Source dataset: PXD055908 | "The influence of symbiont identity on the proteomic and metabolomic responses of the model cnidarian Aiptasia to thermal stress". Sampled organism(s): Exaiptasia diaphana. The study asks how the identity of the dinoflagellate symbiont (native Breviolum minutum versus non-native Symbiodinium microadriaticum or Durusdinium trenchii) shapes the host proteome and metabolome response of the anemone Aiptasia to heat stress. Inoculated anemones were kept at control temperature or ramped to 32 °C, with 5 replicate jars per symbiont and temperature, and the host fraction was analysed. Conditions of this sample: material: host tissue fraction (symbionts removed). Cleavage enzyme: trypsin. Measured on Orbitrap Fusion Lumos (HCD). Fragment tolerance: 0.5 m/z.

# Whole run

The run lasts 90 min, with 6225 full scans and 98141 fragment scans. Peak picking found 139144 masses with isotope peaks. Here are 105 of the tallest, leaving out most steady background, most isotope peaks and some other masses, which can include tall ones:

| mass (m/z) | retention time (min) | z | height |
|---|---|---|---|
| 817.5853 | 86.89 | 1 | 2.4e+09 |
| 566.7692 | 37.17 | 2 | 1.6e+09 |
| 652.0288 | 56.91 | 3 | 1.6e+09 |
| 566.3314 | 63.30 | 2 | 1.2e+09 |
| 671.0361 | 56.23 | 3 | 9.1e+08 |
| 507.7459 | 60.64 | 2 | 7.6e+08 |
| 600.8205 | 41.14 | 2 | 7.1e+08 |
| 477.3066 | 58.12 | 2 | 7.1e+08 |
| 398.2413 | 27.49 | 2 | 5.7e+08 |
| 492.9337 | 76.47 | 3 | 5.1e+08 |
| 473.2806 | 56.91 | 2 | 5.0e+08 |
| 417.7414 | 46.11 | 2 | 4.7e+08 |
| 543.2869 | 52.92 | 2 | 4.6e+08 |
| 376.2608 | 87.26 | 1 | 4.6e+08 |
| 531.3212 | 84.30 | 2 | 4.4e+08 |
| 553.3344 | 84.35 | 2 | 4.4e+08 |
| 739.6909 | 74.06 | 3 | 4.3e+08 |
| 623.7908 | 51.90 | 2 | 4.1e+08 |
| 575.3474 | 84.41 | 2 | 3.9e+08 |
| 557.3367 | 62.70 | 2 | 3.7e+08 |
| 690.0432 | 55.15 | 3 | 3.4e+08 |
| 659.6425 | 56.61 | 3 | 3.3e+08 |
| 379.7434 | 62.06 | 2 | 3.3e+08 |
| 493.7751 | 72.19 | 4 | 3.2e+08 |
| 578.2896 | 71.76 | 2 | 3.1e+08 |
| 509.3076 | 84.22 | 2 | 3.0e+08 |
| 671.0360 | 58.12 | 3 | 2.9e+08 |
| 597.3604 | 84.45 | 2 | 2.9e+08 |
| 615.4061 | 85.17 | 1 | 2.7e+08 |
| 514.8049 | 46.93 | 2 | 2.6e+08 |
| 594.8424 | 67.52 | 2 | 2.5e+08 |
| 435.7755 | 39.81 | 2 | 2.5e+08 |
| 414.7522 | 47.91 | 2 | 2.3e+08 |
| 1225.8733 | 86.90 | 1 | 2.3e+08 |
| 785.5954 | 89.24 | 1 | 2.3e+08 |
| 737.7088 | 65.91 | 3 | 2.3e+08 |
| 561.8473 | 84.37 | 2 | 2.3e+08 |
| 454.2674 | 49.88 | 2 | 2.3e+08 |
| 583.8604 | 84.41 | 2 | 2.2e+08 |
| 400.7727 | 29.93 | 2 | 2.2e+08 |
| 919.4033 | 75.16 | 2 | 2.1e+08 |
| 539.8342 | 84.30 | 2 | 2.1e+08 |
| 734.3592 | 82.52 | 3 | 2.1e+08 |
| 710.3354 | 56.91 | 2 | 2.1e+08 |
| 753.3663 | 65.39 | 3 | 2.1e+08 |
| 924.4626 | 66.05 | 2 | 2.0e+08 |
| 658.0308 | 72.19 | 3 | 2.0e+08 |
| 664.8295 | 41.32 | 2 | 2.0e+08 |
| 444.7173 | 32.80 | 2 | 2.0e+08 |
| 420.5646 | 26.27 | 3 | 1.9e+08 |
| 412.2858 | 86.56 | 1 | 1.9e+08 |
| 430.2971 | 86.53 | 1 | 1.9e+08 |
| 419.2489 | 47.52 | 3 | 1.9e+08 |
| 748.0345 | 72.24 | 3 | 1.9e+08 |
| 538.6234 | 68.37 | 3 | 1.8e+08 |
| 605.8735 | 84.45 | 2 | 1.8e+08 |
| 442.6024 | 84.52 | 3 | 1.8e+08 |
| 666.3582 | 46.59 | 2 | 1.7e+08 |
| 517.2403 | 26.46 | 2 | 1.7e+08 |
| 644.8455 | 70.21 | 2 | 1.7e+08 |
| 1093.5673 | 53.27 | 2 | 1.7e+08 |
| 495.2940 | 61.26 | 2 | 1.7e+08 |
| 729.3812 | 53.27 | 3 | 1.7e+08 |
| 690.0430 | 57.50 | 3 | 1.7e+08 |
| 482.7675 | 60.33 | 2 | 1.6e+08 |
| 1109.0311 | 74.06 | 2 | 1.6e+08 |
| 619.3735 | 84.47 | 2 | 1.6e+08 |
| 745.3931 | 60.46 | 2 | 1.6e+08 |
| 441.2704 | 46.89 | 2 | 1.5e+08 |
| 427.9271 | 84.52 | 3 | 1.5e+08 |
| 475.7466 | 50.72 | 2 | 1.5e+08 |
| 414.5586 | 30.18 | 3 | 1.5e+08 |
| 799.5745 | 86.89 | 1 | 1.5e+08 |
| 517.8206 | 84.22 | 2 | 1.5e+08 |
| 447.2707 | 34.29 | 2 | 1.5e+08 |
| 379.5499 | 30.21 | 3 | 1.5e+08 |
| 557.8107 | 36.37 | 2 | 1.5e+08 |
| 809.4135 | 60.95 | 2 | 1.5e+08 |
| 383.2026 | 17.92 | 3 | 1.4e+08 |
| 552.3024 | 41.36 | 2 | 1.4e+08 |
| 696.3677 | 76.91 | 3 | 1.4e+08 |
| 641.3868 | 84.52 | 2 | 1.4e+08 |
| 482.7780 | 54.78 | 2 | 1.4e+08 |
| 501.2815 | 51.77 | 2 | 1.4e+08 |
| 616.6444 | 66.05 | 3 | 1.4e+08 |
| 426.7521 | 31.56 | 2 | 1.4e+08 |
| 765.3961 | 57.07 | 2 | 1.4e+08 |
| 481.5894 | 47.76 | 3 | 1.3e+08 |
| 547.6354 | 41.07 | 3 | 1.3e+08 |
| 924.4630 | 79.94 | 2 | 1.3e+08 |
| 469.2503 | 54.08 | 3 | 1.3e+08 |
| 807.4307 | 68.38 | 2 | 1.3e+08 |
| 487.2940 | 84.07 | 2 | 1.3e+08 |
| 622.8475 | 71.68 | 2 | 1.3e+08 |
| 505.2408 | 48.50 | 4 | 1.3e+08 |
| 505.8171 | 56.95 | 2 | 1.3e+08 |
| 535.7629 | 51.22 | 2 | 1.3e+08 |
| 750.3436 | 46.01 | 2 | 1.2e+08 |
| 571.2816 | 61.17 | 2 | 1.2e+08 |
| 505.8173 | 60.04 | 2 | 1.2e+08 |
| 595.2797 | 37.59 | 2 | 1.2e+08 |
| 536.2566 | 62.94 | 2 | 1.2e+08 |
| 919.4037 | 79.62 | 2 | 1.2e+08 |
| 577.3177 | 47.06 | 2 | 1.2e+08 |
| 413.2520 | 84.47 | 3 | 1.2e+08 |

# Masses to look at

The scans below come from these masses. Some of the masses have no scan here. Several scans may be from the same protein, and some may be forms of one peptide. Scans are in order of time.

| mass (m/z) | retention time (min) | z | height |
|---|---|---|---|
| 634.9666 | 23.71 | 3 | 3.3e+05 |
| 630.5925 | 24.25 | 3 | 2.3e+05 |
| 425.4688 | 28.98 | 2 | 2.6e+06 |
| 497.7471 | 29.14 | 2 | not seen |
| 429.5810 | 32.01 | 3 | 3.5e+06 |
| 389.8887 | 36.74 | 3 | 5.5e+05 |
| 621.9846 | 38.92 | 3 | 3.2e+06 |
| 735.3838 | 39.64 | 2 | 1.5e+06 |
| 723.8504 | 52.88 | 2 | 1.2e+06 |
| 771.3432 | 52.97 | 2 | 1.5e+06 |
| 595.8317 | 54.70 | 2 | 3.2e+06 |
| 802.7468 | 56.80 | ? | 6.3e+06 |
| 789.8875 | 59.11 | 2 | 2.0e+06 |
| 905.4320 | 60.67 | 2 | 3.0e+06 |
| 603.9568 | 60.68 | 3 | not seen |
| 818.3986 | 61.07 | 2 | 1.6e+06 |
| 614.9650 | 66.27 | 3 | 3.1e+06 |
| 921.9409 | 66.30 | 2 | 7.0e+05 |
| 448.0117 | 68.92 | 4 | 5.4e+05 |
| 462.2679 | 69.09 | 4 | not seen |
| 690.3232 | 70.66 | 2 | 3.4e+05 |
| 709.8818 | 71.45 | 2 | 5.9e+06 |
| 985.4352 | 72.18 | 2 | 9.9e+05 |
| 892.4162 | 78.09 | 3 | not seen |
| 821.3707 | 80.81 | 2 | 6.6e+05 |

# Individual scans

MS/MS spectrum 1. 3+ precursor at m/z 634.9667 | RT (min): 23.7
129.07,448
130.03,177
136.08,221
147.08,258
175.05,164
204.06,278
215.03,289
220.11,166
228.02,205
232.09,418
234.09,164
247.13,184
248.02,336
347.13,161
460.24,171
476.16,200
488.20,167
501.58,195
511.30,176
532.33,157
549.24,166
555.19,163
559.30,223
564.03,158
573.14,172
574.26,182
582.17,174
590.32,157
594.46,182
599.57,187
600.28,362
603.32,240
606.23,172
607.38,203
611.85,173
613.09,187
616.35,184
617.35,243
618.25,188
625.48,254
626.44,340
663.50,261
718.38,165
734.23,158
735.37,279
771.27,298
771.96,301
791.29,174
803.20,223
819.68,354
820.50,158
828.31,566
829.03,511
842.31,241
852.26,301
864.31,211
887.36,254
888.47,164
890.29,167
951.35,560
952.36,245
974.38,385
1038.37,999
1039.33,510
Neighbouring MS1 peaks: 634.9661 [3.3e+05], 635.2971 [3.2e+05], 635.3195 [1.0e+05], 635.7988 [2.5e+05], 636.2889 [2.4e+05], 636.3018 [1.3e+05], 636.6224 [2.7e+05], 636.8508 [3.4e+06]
Labelled peaks: 129.07 (y1-H2O) | 147.08 (y1) | 220.11 (a2) | 234.09 (y2) | 248.02 (b2) | 476.16 (y8^2) | 559.30 (y5) | 606.23 (y15^3) | 663.50 (y11^2) | 771.27 (y13^2 or b13^2) | 828.31 (y14^2) | 852.26 (y7) | 951.35 (y8)
Peptide candidates:
  SC[Carbamidomethyl]NSEC[Carbamidomethyl]TLVHRPVESK: 0.99

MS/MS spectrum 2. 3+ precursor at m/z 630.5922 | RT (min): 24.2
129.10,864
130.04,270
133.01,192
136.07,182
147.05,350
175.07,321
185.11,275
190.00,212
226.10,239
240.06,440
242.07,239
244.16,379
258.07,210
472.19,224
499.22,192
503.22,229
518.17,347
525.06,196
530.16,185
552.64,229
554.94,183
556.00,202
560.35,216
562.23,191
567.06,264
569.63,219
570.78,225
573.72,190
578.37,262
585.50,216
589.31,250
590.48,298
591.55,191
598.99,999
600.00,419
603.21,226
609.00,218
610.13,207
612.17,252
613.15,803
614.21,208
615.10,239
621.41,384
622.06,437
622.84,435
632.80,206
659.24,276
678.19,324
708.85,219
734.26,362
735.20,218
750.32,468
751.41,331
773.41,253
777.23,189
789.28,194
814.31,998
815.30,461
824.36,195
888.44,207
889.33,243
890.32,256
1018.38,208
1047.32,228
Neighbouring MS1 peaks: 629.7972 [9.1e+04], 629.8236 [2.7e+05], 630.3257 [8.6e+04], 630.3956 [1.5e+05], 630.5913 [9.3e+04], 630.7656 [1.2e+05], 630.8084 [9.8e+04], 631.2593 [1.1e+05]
Labelled peaks: 129.10 (y1-H2O) | 147.05 (y1) | 226.10 (y2-H2O or b2-H2O) | 244.16 (y2) | 518.17 (y4) | 659.24 (y10^2) | 678.19 (y5) | 708.85 (y11^2) | 773.41 (y12^2) | 789.28 (y6-NH3)
Peptide candidates:
  ENTEVHVDC[Carbamidomethyl]QC[Carbamidomethyl]NC[Carbamidomethyl]PK: 0.99

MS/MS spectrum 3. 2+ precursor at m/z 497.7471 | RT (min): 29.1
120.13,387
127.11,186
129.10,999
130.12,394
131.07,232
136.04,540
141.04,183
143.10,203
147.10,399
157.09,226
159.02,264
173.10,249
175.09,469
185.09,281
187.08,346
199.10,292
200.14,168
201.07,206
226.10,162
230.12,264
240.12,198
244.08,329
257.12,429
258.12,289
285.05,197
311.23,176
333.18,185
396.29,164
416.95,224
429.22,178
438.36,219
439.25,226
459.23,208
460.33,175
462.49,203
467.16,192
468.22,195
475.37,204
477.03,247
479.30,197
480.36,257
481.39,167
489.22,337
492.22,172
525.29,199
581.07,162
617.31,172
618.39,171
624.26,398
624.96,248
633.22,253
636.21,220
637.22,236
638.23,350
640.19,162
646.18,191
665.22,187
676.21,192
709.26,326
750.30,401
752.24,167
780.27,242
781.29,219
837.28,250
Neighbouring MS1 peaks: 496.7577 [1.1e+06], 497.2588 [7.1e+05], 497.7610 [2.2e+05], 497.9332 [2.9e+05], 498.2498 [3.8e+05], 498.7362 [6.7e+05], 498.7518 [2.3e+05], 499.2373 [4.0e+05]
Labelled peaks: none
Peptide candidates: not identified

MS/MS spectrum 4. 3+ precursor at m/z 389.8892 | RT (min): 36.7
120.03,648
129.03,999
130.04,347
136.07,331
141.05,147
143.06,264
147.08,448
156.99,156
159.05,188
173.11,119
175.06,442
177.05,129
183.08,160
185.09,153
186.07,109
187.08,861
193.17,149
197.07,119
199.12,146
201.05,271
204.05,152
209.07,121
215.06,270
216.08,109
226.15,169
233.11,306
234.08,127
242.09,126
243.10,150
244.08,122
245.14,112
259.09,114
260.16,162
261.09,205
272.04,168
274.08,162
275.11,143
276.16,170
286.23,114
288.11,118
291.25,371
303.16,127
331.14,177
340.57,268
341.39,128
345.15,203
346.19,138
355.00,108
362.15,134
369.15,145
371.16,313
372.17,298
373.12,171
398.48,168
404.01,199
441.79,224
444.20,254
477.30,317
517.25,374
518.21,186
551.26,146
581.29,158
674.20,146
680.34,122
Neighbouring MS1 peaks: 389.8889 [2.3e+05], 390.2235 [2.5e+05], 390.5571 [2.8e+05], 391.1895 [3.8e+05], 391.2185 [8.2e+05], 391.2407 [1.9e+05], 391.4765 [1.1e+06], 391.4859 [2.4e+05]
Labelled peaks: 175.06 (y1) | 187.08 (a2) | 215.06 (b2) | 274.08 (y2) | 286.23 (b3) | 291.25 (y4^2) | 398.48 (y6^2) | 441.79 (y7^2) | 477.30 (y8^2) | 581.29 (y4) | 680.34 (y5)
Peptide candidates:
  TLASDVH[Carbamidomethyl]IVR: 0.60
  something else: 0.40

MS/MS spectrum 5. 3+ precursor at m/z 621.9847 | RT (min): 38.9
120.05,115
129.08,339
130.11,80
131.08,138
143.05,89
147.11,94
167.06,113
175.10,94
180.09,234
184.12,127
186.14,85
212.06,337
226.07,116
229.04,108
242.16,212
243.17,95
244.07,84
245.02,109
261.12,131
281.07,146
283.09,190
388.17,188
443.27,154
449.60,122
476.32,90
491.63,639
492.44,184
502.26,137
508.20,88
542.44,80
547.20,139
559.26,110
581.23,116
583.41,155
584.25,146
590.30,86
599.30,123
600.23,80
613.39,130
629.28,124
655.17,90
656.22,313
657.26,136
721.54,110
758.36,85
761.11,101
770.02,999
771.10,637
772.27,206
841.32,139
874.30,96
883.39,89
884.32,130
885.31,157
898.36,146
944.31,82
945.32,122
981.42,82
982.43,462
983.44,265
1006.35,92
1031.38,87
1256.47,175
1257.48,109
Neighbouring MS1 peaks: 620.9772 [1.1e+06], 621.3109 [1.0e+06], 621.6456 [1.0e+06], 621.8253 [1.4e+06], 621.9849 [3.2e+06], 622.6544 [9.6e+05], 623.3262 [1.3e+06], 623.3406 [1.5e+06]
Labelled peaks: 120.05 (immonium F) | 129.08 (y1-H2O) | 147.11 (y1) | 184.12 (a3) | 212.06 (b3) | 388.17 (y4) | 502.26 (y5) | 547.20 (b11^2) | 581.23 (y6-H2O) | 590.30 (b7-H2O) | 599.30 (y6) | 629.28 (y12^2) | 656.22 (y7) | 657.26 (y7+i) | 721.54 (y14^2) | 770.02 (y15^2) | 884.32 (y9) | 1031.38 (y10) | 1256.47 (y12) | 1257.48 (y12+i)
Peptide candidates:
  GGPNPGKPQFIDGPNPGSK: 0.99

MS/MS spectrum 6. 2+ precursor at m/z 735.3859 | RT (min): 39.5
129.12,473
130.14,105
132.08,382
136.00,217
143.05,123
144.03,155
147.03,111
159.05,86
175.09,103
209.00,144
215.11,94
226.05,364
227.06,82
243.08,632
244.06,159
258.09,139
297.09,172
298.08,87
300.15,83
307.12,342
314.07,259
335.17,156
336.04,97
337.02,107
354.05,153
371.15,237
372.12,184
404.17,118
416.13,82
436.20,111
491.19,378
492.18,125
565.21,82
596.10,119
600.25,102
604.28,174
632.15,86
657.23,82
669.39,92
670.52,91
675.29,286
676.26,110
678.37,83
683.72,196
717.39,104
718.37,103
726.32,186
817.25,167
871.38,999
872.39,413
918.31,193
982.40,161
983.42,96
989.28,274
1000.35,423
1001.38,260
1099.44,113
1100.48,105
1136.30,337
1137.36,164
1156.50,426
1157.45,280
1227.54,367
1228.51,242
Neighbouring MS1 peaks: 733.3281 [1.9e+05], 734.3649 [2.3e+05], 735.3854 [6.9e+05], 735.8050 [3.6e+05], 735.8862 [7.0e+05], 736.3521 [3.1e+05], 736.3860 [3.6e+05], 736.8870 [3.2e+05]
Labelled peaks: 129.12 (y1-H2O) | 147.03 (y1) | 215.11 (a2) | 226.05 (b2-NH3) | 243.08 (b2) | 258.09 (y2-H2O) | 297.09 (b3-NH3) | 314.07 (b3) | 354.05 (b4-NH3) | 371.15 (b4) | 404.17 (y3) | 436.20 (y8^2) | 491.19 (y4) | 492.18 (y4+i) | 604.28 (y5) | 675.29 (y6) | 676.26 (y6+i) | 678.37 (y13^2 or b7-H2O) | 726.32 (parent-H2O^2) | 871.38 (y8) | 872.39 (y8+i) | 982.40 (y9-H2O) | 1000.35 (y9) | 1001.38 (y9+i) | 1099.44 (y10) | 1156.50 (y11) | 1157.45 (y11+i) | 1227.54 (y12) | 1228.51 (y12+i)
Peptide candidates:
  NQAGVEPVALSQEK: 0.99

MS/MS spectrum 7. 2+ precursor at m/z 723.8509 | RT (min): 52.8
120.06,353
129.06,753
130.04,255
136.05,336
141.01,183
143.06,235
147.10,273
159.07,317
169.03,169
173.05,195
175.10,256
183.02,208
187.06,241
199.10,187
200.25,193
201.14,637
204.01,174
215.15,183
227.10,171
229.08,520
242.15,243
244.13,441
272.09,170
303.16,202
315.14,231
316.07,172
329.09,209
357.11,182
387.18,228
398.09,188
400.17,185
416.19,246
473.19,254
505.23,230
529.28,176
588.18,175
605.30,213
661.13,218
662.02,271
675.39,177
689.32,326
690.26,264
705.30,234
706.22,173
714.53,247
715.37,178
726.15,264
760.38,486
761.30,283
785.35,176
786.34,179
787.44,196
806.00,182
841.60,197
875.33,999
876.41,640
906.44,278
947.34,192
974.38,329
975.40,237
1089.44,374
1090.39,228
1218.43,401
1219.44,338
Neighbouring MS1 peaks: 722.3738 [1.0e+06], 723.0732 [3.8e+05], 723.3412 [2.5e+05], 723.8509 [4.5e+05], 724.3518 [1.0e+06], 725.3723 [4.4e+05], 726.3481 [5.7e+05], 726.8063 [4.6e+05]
Labelled peaks: 175.10 (y1) | 201.14 (a2) | 229.08 (b2) | 303.16 (y2) | 416.19 (y3) | 473.19 (b4) | 529.28 (y4) | 689.32 (y5) | 760.38 (y6) | 761.30 (y6+i) | 875.33 (y7) | 876.41 (y7+i) | 974.38 (y8) | 975.40 (y8+i) | 1089.44 (y9) | 1090.39 (y9+i) | 1218.43 (y10) | 1219.44 (y10+i)
Peptide candidates:
  VEEDVDAC[Carbamidomethyl]ILQR: 0.99

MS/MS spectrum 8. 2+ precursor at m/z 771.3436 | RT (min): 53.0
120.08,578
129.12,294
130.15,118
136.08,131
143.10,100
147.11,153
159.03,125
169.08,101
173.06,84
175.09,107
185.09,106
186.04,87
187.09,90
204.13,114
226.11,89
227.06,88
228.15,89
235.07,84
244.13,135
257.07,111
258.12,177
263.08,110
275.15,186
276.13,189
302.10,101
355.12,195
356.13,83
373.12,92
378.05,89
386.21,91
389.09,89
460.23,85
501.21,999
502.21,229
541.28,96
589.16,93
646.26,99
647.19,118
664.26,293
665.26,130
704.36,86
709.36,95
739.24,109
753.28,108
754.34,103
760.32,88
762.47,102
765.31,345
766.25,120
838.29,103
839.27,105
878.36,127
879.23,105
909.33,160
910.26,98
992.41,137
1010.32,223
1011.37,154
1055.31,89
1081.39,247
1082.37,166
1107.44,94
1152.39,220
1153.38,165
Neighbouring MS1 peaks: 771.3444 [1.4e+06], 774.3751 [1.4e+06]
Labelled peaks: 120.08 (immonium F) | 136.08 (immonium Y) | 147.11 (y1) | 173.06 (b2) | 257.07 (y2-H2O) | 258.12 (y2-NH3) | 275.15 (y2) | 302.10 (b3-H2O) | 386.21 (y3-H2O) | 501.21 (y4) | 502.21 (y4+i) | 646.26 (y5-H2O or b6-H2O) | 664.26 (y5) | 665.26 (y5+i) | 760.32 (b7-NH3) | 762.47 (parent-H2O^2) | 765.31 (y6) | 766.25 (y6+i) | 878.36 (y7 or b8) | 992.41 (y8) | 1107.44 (y9)
Peptide candidates:
  GDFDDNLTYPEQK: 0.99

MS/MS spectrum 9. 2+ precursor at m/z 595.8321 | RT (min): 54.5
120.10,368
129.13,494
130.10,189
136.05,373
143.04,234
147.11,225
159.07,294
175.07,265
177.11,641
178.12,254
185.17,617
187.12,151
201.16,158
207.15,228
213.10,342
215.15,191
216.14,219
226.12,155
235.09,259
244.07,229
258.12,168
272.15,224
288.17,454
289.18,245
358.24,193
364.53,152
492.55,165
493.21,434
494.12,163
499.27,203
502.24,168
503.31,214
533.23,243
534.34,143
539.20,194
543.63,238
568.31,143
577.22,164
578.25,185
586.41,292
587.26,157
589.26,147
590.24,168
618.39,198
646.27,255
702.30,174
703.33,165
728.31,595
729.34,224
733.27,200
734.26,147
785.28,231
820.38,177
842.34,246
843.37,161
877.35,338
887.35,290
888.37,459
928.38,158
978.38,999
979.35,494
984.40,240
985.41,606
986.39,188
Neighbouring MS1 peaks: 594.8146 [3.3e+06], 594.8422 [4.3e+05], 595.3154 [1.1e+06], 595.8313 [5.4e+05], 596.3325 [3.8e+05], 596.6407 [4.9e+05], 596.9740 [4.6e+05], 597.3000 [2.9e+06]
Labelled peaks: 120.10 (immonium F) | 175.07 (y1) | 185.17 (a2) | 213.10 (b2) | 272.15 (y2) | 533.23 (y4) | 539.20 (y10^2) | 646.27 (y5) | 733.27 (y6) | 820.38 (y7) | 877.35 (y8) | 978.38 (y9) | 979.35 (y9+i)
Peptide candidates:
  LVTGSSLFNPR: 0.99

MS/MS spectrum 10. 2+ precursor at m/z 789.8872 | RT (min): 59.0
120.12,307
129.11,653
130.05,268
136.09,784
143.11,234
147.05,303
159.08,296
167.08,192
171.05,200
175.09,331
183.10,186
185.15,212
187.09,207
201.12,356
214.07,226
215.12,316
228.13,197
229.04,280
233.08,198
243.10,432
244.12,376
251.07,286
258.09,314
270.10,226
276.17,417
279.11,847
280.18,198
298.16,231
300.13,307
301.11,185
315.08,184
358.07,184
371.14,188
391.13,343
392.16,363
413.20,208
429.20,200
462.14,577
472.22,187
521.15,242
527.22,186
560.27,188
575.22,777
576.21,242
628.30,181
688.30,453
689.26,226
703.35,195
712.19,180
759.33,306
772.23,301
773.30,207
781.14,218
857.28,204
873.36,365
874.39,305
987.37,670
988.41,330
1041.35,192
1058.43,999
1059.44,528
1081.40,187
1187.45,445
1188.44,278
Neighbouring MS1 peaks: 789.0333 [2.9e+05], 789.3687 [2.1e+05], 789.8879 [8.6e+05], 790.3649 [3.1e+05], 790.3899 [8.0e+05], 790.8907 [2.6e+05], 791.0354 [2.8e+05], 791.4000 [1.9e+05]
Labelled peaks: 129.11 (y1-H2O) | 147.05 (y1) | 251.07 (a2) | 276.17 (y2) | 279.11 (b2) | 371.14 (y7-H2O^2) | 391.13 (y3) | 392.16 (b3) | 462.14 (y4) | 521.15 (b4) | 575.22 (y5) | 576.21 (y5+i) | 688.30 (y6) | 759.33 (y7) | 873.36 (y8) | 987.37 (y9) | 988.41 (y9+i) | 1058.43 (y10) | 1059.44 (y10+i) | 1187.45 (y11)
Peptide candidates:
  YDLEANNAILADEK: 0.99

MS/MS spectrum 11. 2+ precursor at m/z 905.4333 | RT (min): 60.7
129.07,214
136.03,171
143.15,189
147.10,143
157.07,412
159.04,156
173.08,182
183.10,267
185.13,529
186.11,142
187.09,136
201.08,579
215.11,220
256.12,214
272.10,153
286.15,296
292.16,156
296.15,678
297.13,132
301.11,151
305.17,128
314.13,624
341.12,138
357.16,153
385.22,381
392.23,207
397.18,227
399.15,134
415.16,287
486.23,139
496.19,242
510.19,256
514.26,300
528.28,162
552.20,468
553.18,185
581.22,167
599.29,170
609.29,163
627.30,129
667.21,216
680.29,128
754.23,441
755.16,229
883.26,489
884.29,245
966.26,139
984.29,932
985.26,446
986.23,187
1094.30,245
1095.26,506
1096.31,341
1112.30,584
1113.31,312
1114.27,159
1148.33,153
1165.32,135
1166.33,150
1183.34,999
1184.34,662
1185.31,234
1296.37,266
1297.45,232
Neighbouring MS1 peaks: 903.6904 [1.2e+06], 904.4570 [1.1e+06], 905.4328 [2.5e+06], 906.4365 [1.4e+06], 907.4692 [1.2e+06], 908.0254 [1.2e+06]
Labelled peaks: 129.07 (y1-H2O) | 147.10 (y1) | 173.08 (a2) | 183.10 (b2-H2O) | 201.08 (b2) | 286.15 (a3) | 296.15 (b3-H2O) | 305.17 (y3) | 314.13 (b3) | 357.16 (a4) | 385.22 (b4) | 392.23 (y4) | 486.23 (a5) | 496.19 (b5-H2O) | 514.26 (b5) | 552.20 (y5) | 553.18 (y5+i) | 599.29 (a6) | 609.29 (b6-H2O) | 627.30 (b6) | 667.21 (y6) | 680.29 (b7-H2O) | 754.23 (y7) | 755.16 (y7+i) | 883.26 (y8) | 884.29 (y8+i) | 984.29 (y9) | 985.26 (y9+i) | 1112.30 (y10) | 1113.31 (y10+i) | 1183.34 (y11) | 1184.34 (y11+i) | 1296.37 (y12) | 1297.45 (y12+i)
Peptide candidates:
  VTLAELAQTESDC[Carbamidomethyl]SSAK: 0.99

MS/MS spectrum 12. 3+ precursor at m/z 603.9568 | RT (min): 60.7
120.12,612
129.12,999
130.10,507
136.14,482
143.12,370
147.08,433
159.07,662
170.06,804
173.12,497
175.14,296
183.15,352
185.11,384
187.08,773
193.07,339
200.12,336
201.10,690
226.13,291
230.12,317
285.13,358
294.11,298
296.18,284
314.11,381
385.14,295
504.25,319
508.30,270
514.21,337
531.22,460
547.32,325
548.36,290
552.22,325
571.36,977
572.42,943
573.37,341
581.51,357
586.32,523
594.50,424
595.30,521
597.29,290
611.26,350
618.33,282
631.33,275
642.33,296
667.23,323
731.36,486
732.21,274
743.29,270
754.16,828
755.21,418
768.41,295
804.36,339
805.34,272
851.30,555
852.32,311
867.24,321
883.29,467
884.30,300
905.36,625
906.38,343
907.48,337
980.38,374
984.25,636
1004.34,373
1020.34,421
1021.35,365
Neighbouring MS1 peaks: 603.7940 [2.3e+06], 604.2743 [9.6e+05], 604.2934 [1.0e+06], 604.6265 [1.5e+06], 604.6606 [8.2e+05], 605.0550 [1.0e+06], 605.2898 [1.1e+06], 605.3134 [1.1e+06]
The same neutral mass as scan 11, in a different charge state and at about the same time. Shared peaks include scan 11's b4, b5, y1, y5, y6, y7, y8 and y9.
Labelled peaks: 147.08 (y1) | 173.12 (a2) | 200.12 (y2-H2O) | 201.10 (b2) | 296.18 (b3-H2O) | 314.11 (b3) | 385.14 (b4) | 514.21 (b5) | 552.22 (y5) | 667.23 (y6) | 754.16 (y7) | 755.21 (y7+i) | 883.29 (y8) | 884.30 (y8+i) | 984.25 (y9)
Peptide candidates:
  VTLAELAQTESDC[Carbamidomethyl]SSAK: 0.99

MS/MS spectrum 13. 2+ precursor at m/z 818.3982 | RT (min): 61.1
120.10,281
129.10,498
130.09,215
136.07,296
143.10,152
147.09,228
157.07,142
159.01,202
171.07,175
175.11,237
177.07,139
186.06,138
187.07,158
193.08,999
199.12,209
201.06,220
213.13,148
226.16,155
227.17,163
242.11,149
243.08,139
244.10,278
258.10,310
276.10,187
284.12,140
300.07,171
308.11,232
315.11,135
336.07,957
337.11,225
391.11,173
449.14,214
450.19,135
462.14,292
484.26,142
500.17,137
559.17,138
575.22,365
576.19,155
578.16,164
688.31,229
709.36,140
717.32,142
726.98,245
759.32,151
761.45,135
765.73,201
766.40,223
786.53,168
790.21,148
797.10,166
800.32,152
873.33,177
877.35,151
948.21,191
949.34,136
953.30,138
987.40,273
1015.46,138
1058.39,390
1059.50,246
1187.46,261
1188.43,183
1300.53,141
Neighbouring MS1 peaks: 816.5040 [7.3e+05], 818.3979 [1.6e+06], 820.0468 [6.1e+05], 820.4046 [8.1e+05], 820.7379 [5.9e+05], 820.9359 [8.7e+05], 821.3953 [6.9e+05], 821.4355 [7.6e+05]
Against scan 10, the neutral mass is about 57.02 Da heavier. Shared peaks include that scan's y4, y5, y6, y7, y8, y9, y10 and y11. Shifted by that mass: that scan's b2 to 336.07, b3 to 449.14, b4 to 578.16.
Labelled peaks: 129.10 (y1-H2O) | 136.07 (immonium Y) | 147.09 (y1) | 193.08 (a1) | 258.10 (y2-H2O) | 276.10 (y2) | 308.11 (a2) | 336.07 (b2) | 391.11 (y3) | 449.14 (b3) | 462.14 (y4) | 575.22 (y5) | 576.19 (y5+i) | 578.16 (b4) | 688.31 (y6) | 759.32 (y7) | 873.33 (y8) | 877.35 (b7) | 948.21 (b8) | 949.34 (b8+i) | 987.40 (y9) | 1058.39 (y10) | 1059.50 (y10+i) | 1187.46 (y11) | 1188.43 (y11+i) | 1300.53 (y12)
Peptide candidates:
  [Carbamidomethyl]-YDLEANNAILADEK: 0.65
  YD[Carbamidomethyl]LEANNAILADEK: 0.05
  something else: 0.30

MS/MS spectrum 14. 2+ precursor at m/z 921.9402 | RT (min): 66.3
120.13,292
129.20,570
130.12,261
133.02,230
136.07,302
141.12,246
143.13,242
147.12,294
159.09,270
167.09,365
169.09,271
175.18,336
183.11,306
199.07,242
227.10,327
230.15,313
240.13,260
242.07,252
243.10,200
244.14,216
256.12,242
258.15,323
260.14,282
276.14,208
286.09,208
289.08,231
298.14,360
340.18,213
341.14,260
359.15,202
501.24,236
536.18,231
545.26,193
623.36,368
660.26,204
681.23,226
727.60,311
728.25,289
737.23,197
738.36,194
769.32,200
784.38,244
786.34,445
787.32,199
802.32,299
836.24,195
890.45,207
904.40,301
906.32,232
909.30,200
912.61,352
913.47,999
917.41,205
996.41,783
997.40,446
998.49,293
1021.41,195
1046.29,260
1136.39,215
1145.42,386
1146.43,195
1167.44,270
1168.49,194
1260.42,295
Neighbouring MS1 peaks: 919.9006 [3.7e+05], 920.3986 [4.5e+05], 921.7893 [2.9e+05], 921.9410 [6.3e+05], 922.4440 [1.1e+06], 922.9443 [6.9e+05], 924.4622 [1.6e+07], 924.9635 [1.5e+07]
Labelled peaks: 120.13 (immonium F) | 136.07 (immonium Y) | 147.12 (y1) | 175.18 (b2) | 242.07 (y2-H2O) | 256.12 (b3-H2O) | 260.14 (y2) | 536.18 (y4) | 545.26 (b5-NH3) | 623.36 (y5) | 769.32 (y6-NH3) | 786.34 (y6) | 787.32 (y6+i) | 912.61 (parent-H2O^2) | 996.41 (y8) | 997.40 (y8+i) | 1167.44 (y10) | 1168.49 (y10+i)
Peptide candidates:
  SSVC[Carbamidomethyl]QNGNPIYSFELK: 0.99

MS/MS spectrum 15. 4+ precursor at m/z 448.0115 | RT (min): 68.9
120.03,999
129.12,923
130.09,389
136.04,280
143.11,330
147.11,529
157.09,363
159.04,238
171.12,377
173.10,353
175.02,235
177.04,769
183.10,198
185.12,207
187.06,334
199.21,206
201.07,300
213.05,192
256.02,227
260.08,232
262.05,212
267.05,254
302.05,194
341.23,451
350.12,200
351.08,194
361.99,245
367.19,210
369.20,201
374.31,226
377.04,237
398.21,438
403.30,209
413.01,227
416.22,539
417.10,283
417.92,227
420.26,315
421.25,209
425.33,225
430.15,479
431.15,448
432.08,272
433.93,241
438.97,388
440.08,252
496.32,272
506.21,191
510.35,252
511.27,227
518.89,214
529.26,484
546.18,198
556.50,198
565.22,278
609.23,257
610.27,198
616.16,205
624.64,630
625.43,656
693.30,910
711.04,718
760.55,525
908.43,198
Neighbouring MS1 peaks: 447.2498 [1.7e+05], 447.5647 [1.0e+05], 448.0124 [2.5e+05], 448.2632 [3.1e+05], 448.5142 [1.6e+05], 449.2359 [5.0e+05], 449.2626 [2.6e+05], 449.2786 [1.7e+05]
Labelled peaks: 129.12 (y1-H2O) | 143.11 (a2) | 147.11 (y1) | 171.12 (b2) | 260.08 (y2) | 369.20 (b4) | 510.35 (y4) | 518.89 (y9^2) | 624.64 (y11^2) | 625.43 (y5) | 711.04 (y13^2) | 760.55 (y14^2) | 908.43 (y8)
Peptide candidates:
  LGVVGDPDKGLLDHILK: 0.99

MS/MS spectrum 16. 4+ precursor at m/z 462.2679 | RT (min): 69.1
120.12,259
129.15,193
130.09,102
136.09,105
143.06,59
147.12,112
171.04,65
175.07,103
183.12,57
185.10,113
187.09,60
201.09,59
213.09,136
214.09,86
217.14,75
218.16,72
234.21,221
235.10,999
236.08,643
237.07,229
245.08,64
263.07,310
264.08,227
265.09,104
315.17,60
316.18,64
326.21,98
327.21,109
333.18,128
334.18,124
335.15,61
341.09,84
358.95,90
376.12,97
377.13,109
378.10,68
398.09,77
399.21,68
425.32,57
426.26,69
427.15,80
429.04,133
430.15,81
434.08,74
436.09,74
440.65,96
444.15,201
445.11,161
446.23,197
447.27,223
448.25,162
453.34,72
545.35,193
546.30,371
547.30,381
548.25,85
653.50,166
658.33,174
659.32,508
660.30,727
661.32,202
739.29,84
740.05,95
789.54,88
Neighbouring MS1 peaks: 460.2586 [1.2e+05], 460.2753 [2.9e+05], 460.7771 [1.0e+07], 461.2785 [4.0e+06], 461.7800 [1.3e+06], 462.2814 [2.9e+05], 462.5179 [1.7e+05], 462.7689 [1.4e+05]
Labelled peaks: 129.15 (y1-H2O) | 143.06 (a2) | 147.12 (y1) | 171.04 (b2) | 187.09 (y3^2) | 377.13 (b8^2) | 426.26 (b5) | 436.09 (y11^3) | 547.30 (y9^2) | 653.50 (y11^2) | 739.29 (y13^2)
Peptide candidates:
  LGVVGDPDKGLLDH[Carbamidomethyl]ILK: 0.35
  LGVVGDPDKGLLD[Carbamidomethyl]HILK: 0.15
  something else: 0.50

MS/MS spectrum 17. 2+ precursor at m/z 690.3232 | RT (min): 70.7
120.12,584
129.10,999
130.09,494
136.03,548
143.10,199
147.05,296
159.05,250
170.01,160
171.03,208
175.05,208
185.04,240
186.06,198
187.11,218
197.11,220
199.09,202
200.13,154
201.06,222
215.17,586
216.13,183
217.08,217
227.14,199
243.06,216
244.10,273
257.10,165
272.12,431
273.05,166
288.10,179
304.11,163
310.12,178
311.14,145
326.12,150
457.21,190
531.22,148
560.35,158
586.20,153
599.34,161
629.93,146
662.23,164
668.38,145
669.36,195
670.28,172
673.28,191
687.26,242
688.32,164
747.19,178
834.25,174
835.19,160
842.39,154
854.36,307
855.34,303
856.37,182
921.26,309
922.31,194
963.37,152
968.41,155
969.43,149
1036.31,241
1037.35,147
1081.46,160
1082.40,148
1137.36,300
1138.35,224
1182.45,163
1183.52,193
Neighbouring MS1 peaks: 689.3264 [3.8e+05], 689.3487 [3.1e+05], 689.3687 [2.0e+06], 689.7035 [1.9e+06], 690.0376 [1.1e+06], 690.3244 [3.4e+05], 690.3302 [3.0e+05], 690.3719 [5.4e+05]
Labelled peaks: 120.12 (immonium F) | 129.10 (y1-H2O) | 136.03 (immonium Y) | 147.05 (y1) | 215.17 (a2) | 243.06 (b2) | 310.12 (y2) | 326.12 (b3-H2O) | 457.21 (y3) | 586.20 (y4) | 687.26 (y5) | 834.25 (y6) | 921.26 (y7) | 922.31 (y7+i) | 1036.31 (y8) | 1037.35 (y8+i) | 1137.36 (y9) | 1138.35 (y9+i)
Peptide candidates:
  ELTDSFTEFYK: 0.99

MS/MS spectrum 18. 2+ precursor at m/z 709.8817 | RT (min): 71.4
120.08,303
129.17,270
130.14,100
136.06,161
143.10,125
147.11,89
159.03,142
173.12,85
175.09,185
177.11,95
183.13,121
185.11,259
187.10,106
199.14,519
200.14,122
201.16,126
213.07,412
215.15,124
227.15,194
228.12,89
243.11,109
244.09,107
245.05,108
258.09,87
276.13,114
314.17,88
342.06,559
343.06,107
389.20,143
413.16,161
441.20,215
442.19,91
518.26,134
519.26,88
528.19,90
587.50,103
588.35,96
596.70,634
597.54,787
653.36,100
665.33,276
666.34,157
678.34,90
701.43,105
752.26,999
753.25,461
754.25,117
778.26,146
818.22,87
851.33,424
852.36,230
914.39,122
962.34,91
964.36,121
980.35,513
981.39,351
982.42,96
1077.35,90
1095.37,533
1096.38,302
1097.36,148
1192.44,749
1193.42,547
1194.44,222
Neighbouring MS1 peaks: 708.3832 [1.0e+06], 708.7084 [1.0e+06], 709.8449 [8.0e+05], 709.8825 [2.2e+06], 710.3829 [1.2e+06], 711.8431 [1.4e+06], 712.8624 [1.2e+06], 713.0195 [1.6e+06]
Labelled peaks: 120.08 (immonium F) | 175.09 (y1) | 199.14 (a2) | 227.15 (b2) | 258.09 (y2-H2O) | 276.13 (y2) | 389.20 (y3) | 518.26 (y4) | 596.70 (y10^2) | 653.36 (y11^2) | 665.33 (y5) | 666.34 (y5+i) | 752.26 (y6) | 753.25 (y6+i) | 851.33 (y7) | 852.36 (y7+i) | 962.34 (y8-H2O) | 980.35 (y8) | 981.39 (y8+i) | 1095.37 (y9) | 1096.38 (y9+i) | 1192.44 (y10) | 1193.42 (y10+i)
Peptide candidates:
  LLPDEVSFEITR: 0.99

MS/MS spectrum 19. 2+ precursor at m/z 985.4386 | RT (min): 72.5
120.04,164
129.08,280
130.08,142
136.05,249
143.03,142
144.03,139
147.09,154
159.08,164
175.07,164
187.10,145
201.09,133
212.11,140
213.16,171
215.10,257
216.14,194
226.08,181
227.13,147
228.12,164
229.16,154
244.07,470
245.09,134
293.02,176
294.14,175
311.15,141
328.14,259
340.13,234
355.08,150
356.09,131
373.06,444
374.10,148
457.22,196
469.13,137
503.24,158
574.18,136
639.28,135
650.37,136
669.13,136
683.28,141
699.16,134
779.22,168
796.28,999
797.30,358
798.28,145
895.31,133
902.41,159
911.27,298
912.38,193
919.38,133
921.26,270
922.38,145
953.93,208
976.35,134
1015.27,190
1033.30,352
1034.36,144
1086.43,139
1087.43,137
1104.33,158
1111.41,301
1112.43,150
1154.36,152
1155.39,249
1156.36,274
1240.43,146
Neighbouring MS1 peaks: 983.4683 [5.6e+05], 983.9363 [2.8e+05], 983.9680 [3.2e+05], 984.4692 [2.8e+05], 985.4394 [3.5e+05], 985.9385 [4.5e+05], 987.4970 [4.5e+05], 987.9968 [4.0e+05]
Labelled peaks: 120.04 (immonium F) | 129.08 (y1-H2O) | 136.05 (immonium Y) | 147.09 (y1) | 226.08 (b2-H2O) | 244.07 (b2) | 294.14 (y2) | 355.08 (b3-H2O) | 373.06 (b3) | 374.10 (b3+i) | 457.22 (y3) | 469.13 (b4-NH3) | 699.16 (y5) | 796.28 (y6) | 797.30 (y6+i) | 911.27 (y7) | 912.38 (y7+i) | 976.35 (parent-H2O^2) | 1111.41 (y9) | 1112.43 (y9+i) | 1156.36 (b10-H2O) | 1240.43 (y10)
Peptide candidates:
  NEELDEESLDPNQYFK: 0.99

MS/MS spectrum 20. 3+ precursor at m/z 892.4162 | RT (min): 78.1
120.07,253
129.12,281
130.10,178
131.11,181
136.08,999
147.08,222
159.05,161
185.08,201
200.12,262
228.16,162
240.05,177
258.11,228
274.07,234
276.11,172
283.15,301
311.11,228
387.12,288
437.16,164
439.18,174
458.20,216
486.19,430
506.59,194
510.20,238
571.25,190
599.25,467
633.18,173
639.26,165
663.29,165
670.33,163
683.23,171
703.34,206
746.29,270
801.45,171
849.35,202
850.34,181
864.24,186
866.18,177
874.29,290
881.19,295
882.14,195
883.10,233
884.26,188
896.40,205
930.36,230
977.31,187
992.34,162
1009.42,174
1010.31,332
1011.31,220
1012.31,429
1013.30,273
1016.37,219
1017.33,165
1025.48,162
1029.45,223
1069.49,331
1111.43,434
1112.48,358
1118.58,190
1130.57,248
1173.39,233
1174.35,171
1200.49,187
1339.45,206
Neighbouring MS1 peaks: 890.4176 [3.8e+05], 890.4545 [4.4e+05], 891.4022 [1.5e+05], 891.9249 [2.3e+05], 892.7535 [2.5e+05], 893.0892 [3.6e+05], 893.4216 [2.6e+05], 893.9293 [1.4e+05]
Labelled peaks: 120.07 (immonium F) | 136.08 (immonium Y) | 147.08 (y1) | 258.11 (y2-H2O) | 276.11 (y2) | 283.15 (a2) | 311.11 (b2) | 439.18 (y3) | 506.59 (b8^2) | 510.20 (y4) | 639.26 (y5) | 670.33 (b11^2) | 849.35 (b7) | 864.24 (y7-NH3) | 881.19 (y7) | 882.14 (y7+i) | 992.34 (y8-H2O) | 1010.31 (y8) | 1011.31 (y8+i) | 1012.31 (b8) | 1013.30 (b8+i) | 1111.43 (b9) | 1112.48 (b9+i) | 1173.39 (y9) | 1174.35 (y9+i) | 1200.49 (b19^2) | 1339.45 (b11)
Peptide candidates:
  YFVARPDYVIDYYENQEAYEK: 0.99

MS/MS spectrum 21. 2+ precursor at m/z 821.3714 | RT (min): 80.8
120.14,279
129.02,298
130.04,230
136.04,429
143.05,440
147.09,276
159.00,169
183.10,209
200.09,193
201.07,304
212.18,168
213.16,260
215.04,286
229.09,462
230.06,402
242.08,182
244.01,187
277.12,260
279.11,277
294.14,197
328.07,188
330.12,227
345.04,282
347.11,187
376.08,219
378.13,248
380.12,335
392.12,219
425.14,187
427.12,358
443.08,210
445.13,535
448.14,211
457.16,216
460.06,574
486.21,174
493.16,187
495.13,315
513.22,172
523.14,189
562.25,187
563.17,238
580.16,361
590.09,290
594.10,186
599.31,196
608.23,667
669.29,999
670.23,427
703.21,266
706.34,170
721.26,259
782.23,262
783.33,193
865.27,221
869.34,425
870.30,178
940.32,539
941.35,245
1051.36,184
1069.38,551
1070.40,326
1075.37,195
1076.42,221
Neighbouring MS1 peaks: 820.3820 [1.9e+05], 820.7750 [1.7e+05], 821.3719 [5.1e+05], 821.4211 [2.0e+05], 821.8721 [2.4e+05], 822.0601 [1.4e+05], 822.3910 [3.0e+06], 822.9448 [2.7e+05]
Labelled peaks: 120.14 (immonium F) | 129.02 (y1-H2O) | 136.04 (immonium Y) | 147.09 (y1) | 277.12 (y2-NH3) | 294.14 (y2) | 328.07 (b3-NH3) | 345.04 (b3) | 443.08 (b4-NH3) | 457.16 (y3) | 460.06 (b4) | 669.29 (y5) | 670.23 (y5+i) | 782.23 (y6) | 869.34 (y7) | 870.30 (y7+i) | 940.32 (y8) | 941.35 (y8+i) | 1069.38 (y9)
Peptide candidates:
  DNDDIEASLPDYFK: 0.99

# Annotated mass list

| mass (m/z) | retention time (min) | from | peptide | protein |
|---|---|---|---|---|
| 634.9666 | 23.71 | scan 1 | SC[Carbamidomethyl]NSEC[Carbamidomethyl]TLVHRPVESK | Vitellogenin (A0A913YHD6) |
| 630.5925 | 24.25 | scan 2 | ENTEVHVDC[Carbamidomethyl]QC[Carbamidomethyl]NC[Carbamidomethyl]PK | Vitellogenin (A0A913YHD6) |
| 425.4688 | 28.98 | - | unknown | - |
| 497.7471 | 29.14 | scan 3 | unknown | - |
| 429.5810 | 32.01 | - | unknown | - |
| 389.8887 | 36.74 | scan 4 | TLASDVH[Carbamidomethyl]IVR (uncertain) | Vacuolar protein sorting-associated protein 29 (A0A913XJK4), if the peptide is right |
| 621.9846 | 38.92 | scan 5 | GGPNPGKPQFIDGPNPGSK | Vitellogenin (A0A913YHD6) |
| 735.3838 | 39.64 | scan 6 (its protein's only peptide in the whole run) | NQAGVEPVALSQEK | Proteasome subunit beta (A0A913YS72) (rests on one peptide) |
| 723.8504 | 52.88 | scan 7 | VEEDVDAC[Carbamidomethyl]ILQR | PH domain-containing protein (A0A913XMG6) |
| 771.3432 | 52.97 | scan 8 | GDFDDNLTYPEQK | Vacuolar protein sorting-associated protein 29 (A0A913XJK4) |
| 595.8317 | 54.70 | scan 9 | LVTGSSLFNPR | Phosphonoacetaldehyde hydrolase (A0A913XHH8) |
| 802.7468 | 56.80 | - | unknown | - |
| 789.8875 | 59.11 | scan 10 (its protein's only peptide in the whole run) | YDLEANNAILADEK | Adenosine kinase (A0A913WQW0) (rests on one peptide) |
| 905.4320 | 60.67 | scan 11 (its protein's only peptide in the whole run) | VTLAELAQTESDC[Carbamidomethyl]SSAK | Peptidyl-prolyl cis-trans isomerase (A0A913Y6X7) (rests on one peptide) |
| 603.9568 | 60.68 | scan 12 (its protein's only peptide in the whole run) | VTLAELAQTESDC[Carbamidomethyl]SSAK | Peptidyl-prolyl cis-trans isomerase (A0A913Y6X7) (rests on one peptide) |
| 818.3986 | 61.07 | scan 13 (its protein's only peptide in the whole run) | [Carbamidomethyl]-YDLEANNAILADEK (uncertain) | Adenosine kinase (A0A913WQW0), if the peptide is right (rests on one peptide) |
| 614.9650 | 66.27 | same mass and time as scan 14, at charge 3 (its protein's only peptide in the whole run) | SSVC[Carbamidomethyl]QNGNPIYSFELK | Glutathione peroxidase (A0A913XFZ4) (rests on one peptide) |
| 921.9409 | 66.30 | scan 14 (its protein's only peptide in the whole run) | SSVC[Carbamidomethyl]QNGNPIYSFELK | Glutathione peroxidase (A0A913XFZ4) (rests on one peptide) |
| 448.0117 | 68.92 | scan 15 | LGVVGDPDKGLLDHILK | Vitellogenin (A0A913YHD6) |
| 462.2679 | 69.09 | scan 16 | LGVVGDPDKGLLDH[Carbamidomethyl]ILK (only a guess) | Vitellogenin (A0A913YHD6), if the peptide is right |
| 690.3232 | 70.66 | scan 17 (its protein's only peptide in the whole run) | ELTDSFTEFYK | TANK-binding kinase 1 coiled-coil domain-containing protein (A0A913XNQ8) (rests on one peptide) |
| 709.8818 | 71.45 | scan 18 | LLPDEVSFEITR | PH domain-containing protein (A0A913XMG6) |
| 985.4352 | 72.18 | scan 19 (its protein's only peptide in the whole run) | NEELDEESLDPNQYFK | Lysine--tRNA ligase (A0A913WUN8) (rests on one peptide) |
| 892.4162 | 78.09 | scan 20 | YFVARPDYVIDYYENQEAYEK | PH domain-containing protein (A0A913XMG6) |
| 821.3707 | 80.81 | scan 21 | DNDDIEASLPDYFK | PH domain-containing protein (A0A913XMG6) |

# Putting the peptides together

- Scans 1, 2, 5 and 15: 4 peptides of Vitellogenin (A0A913YHD6). These scans cover residues 470-486, 1097-1115, 1670-1685 and 1756-1770 of its 1771 residues. Scan 16 may belong here too.
- Scans 7, 18, 20 and 21: 4 peptides of PH domain-containing protein (A0A913XMG6). These scans cover residues 93-113, 128-139, 384-397 and 495-506 of its 585 residues.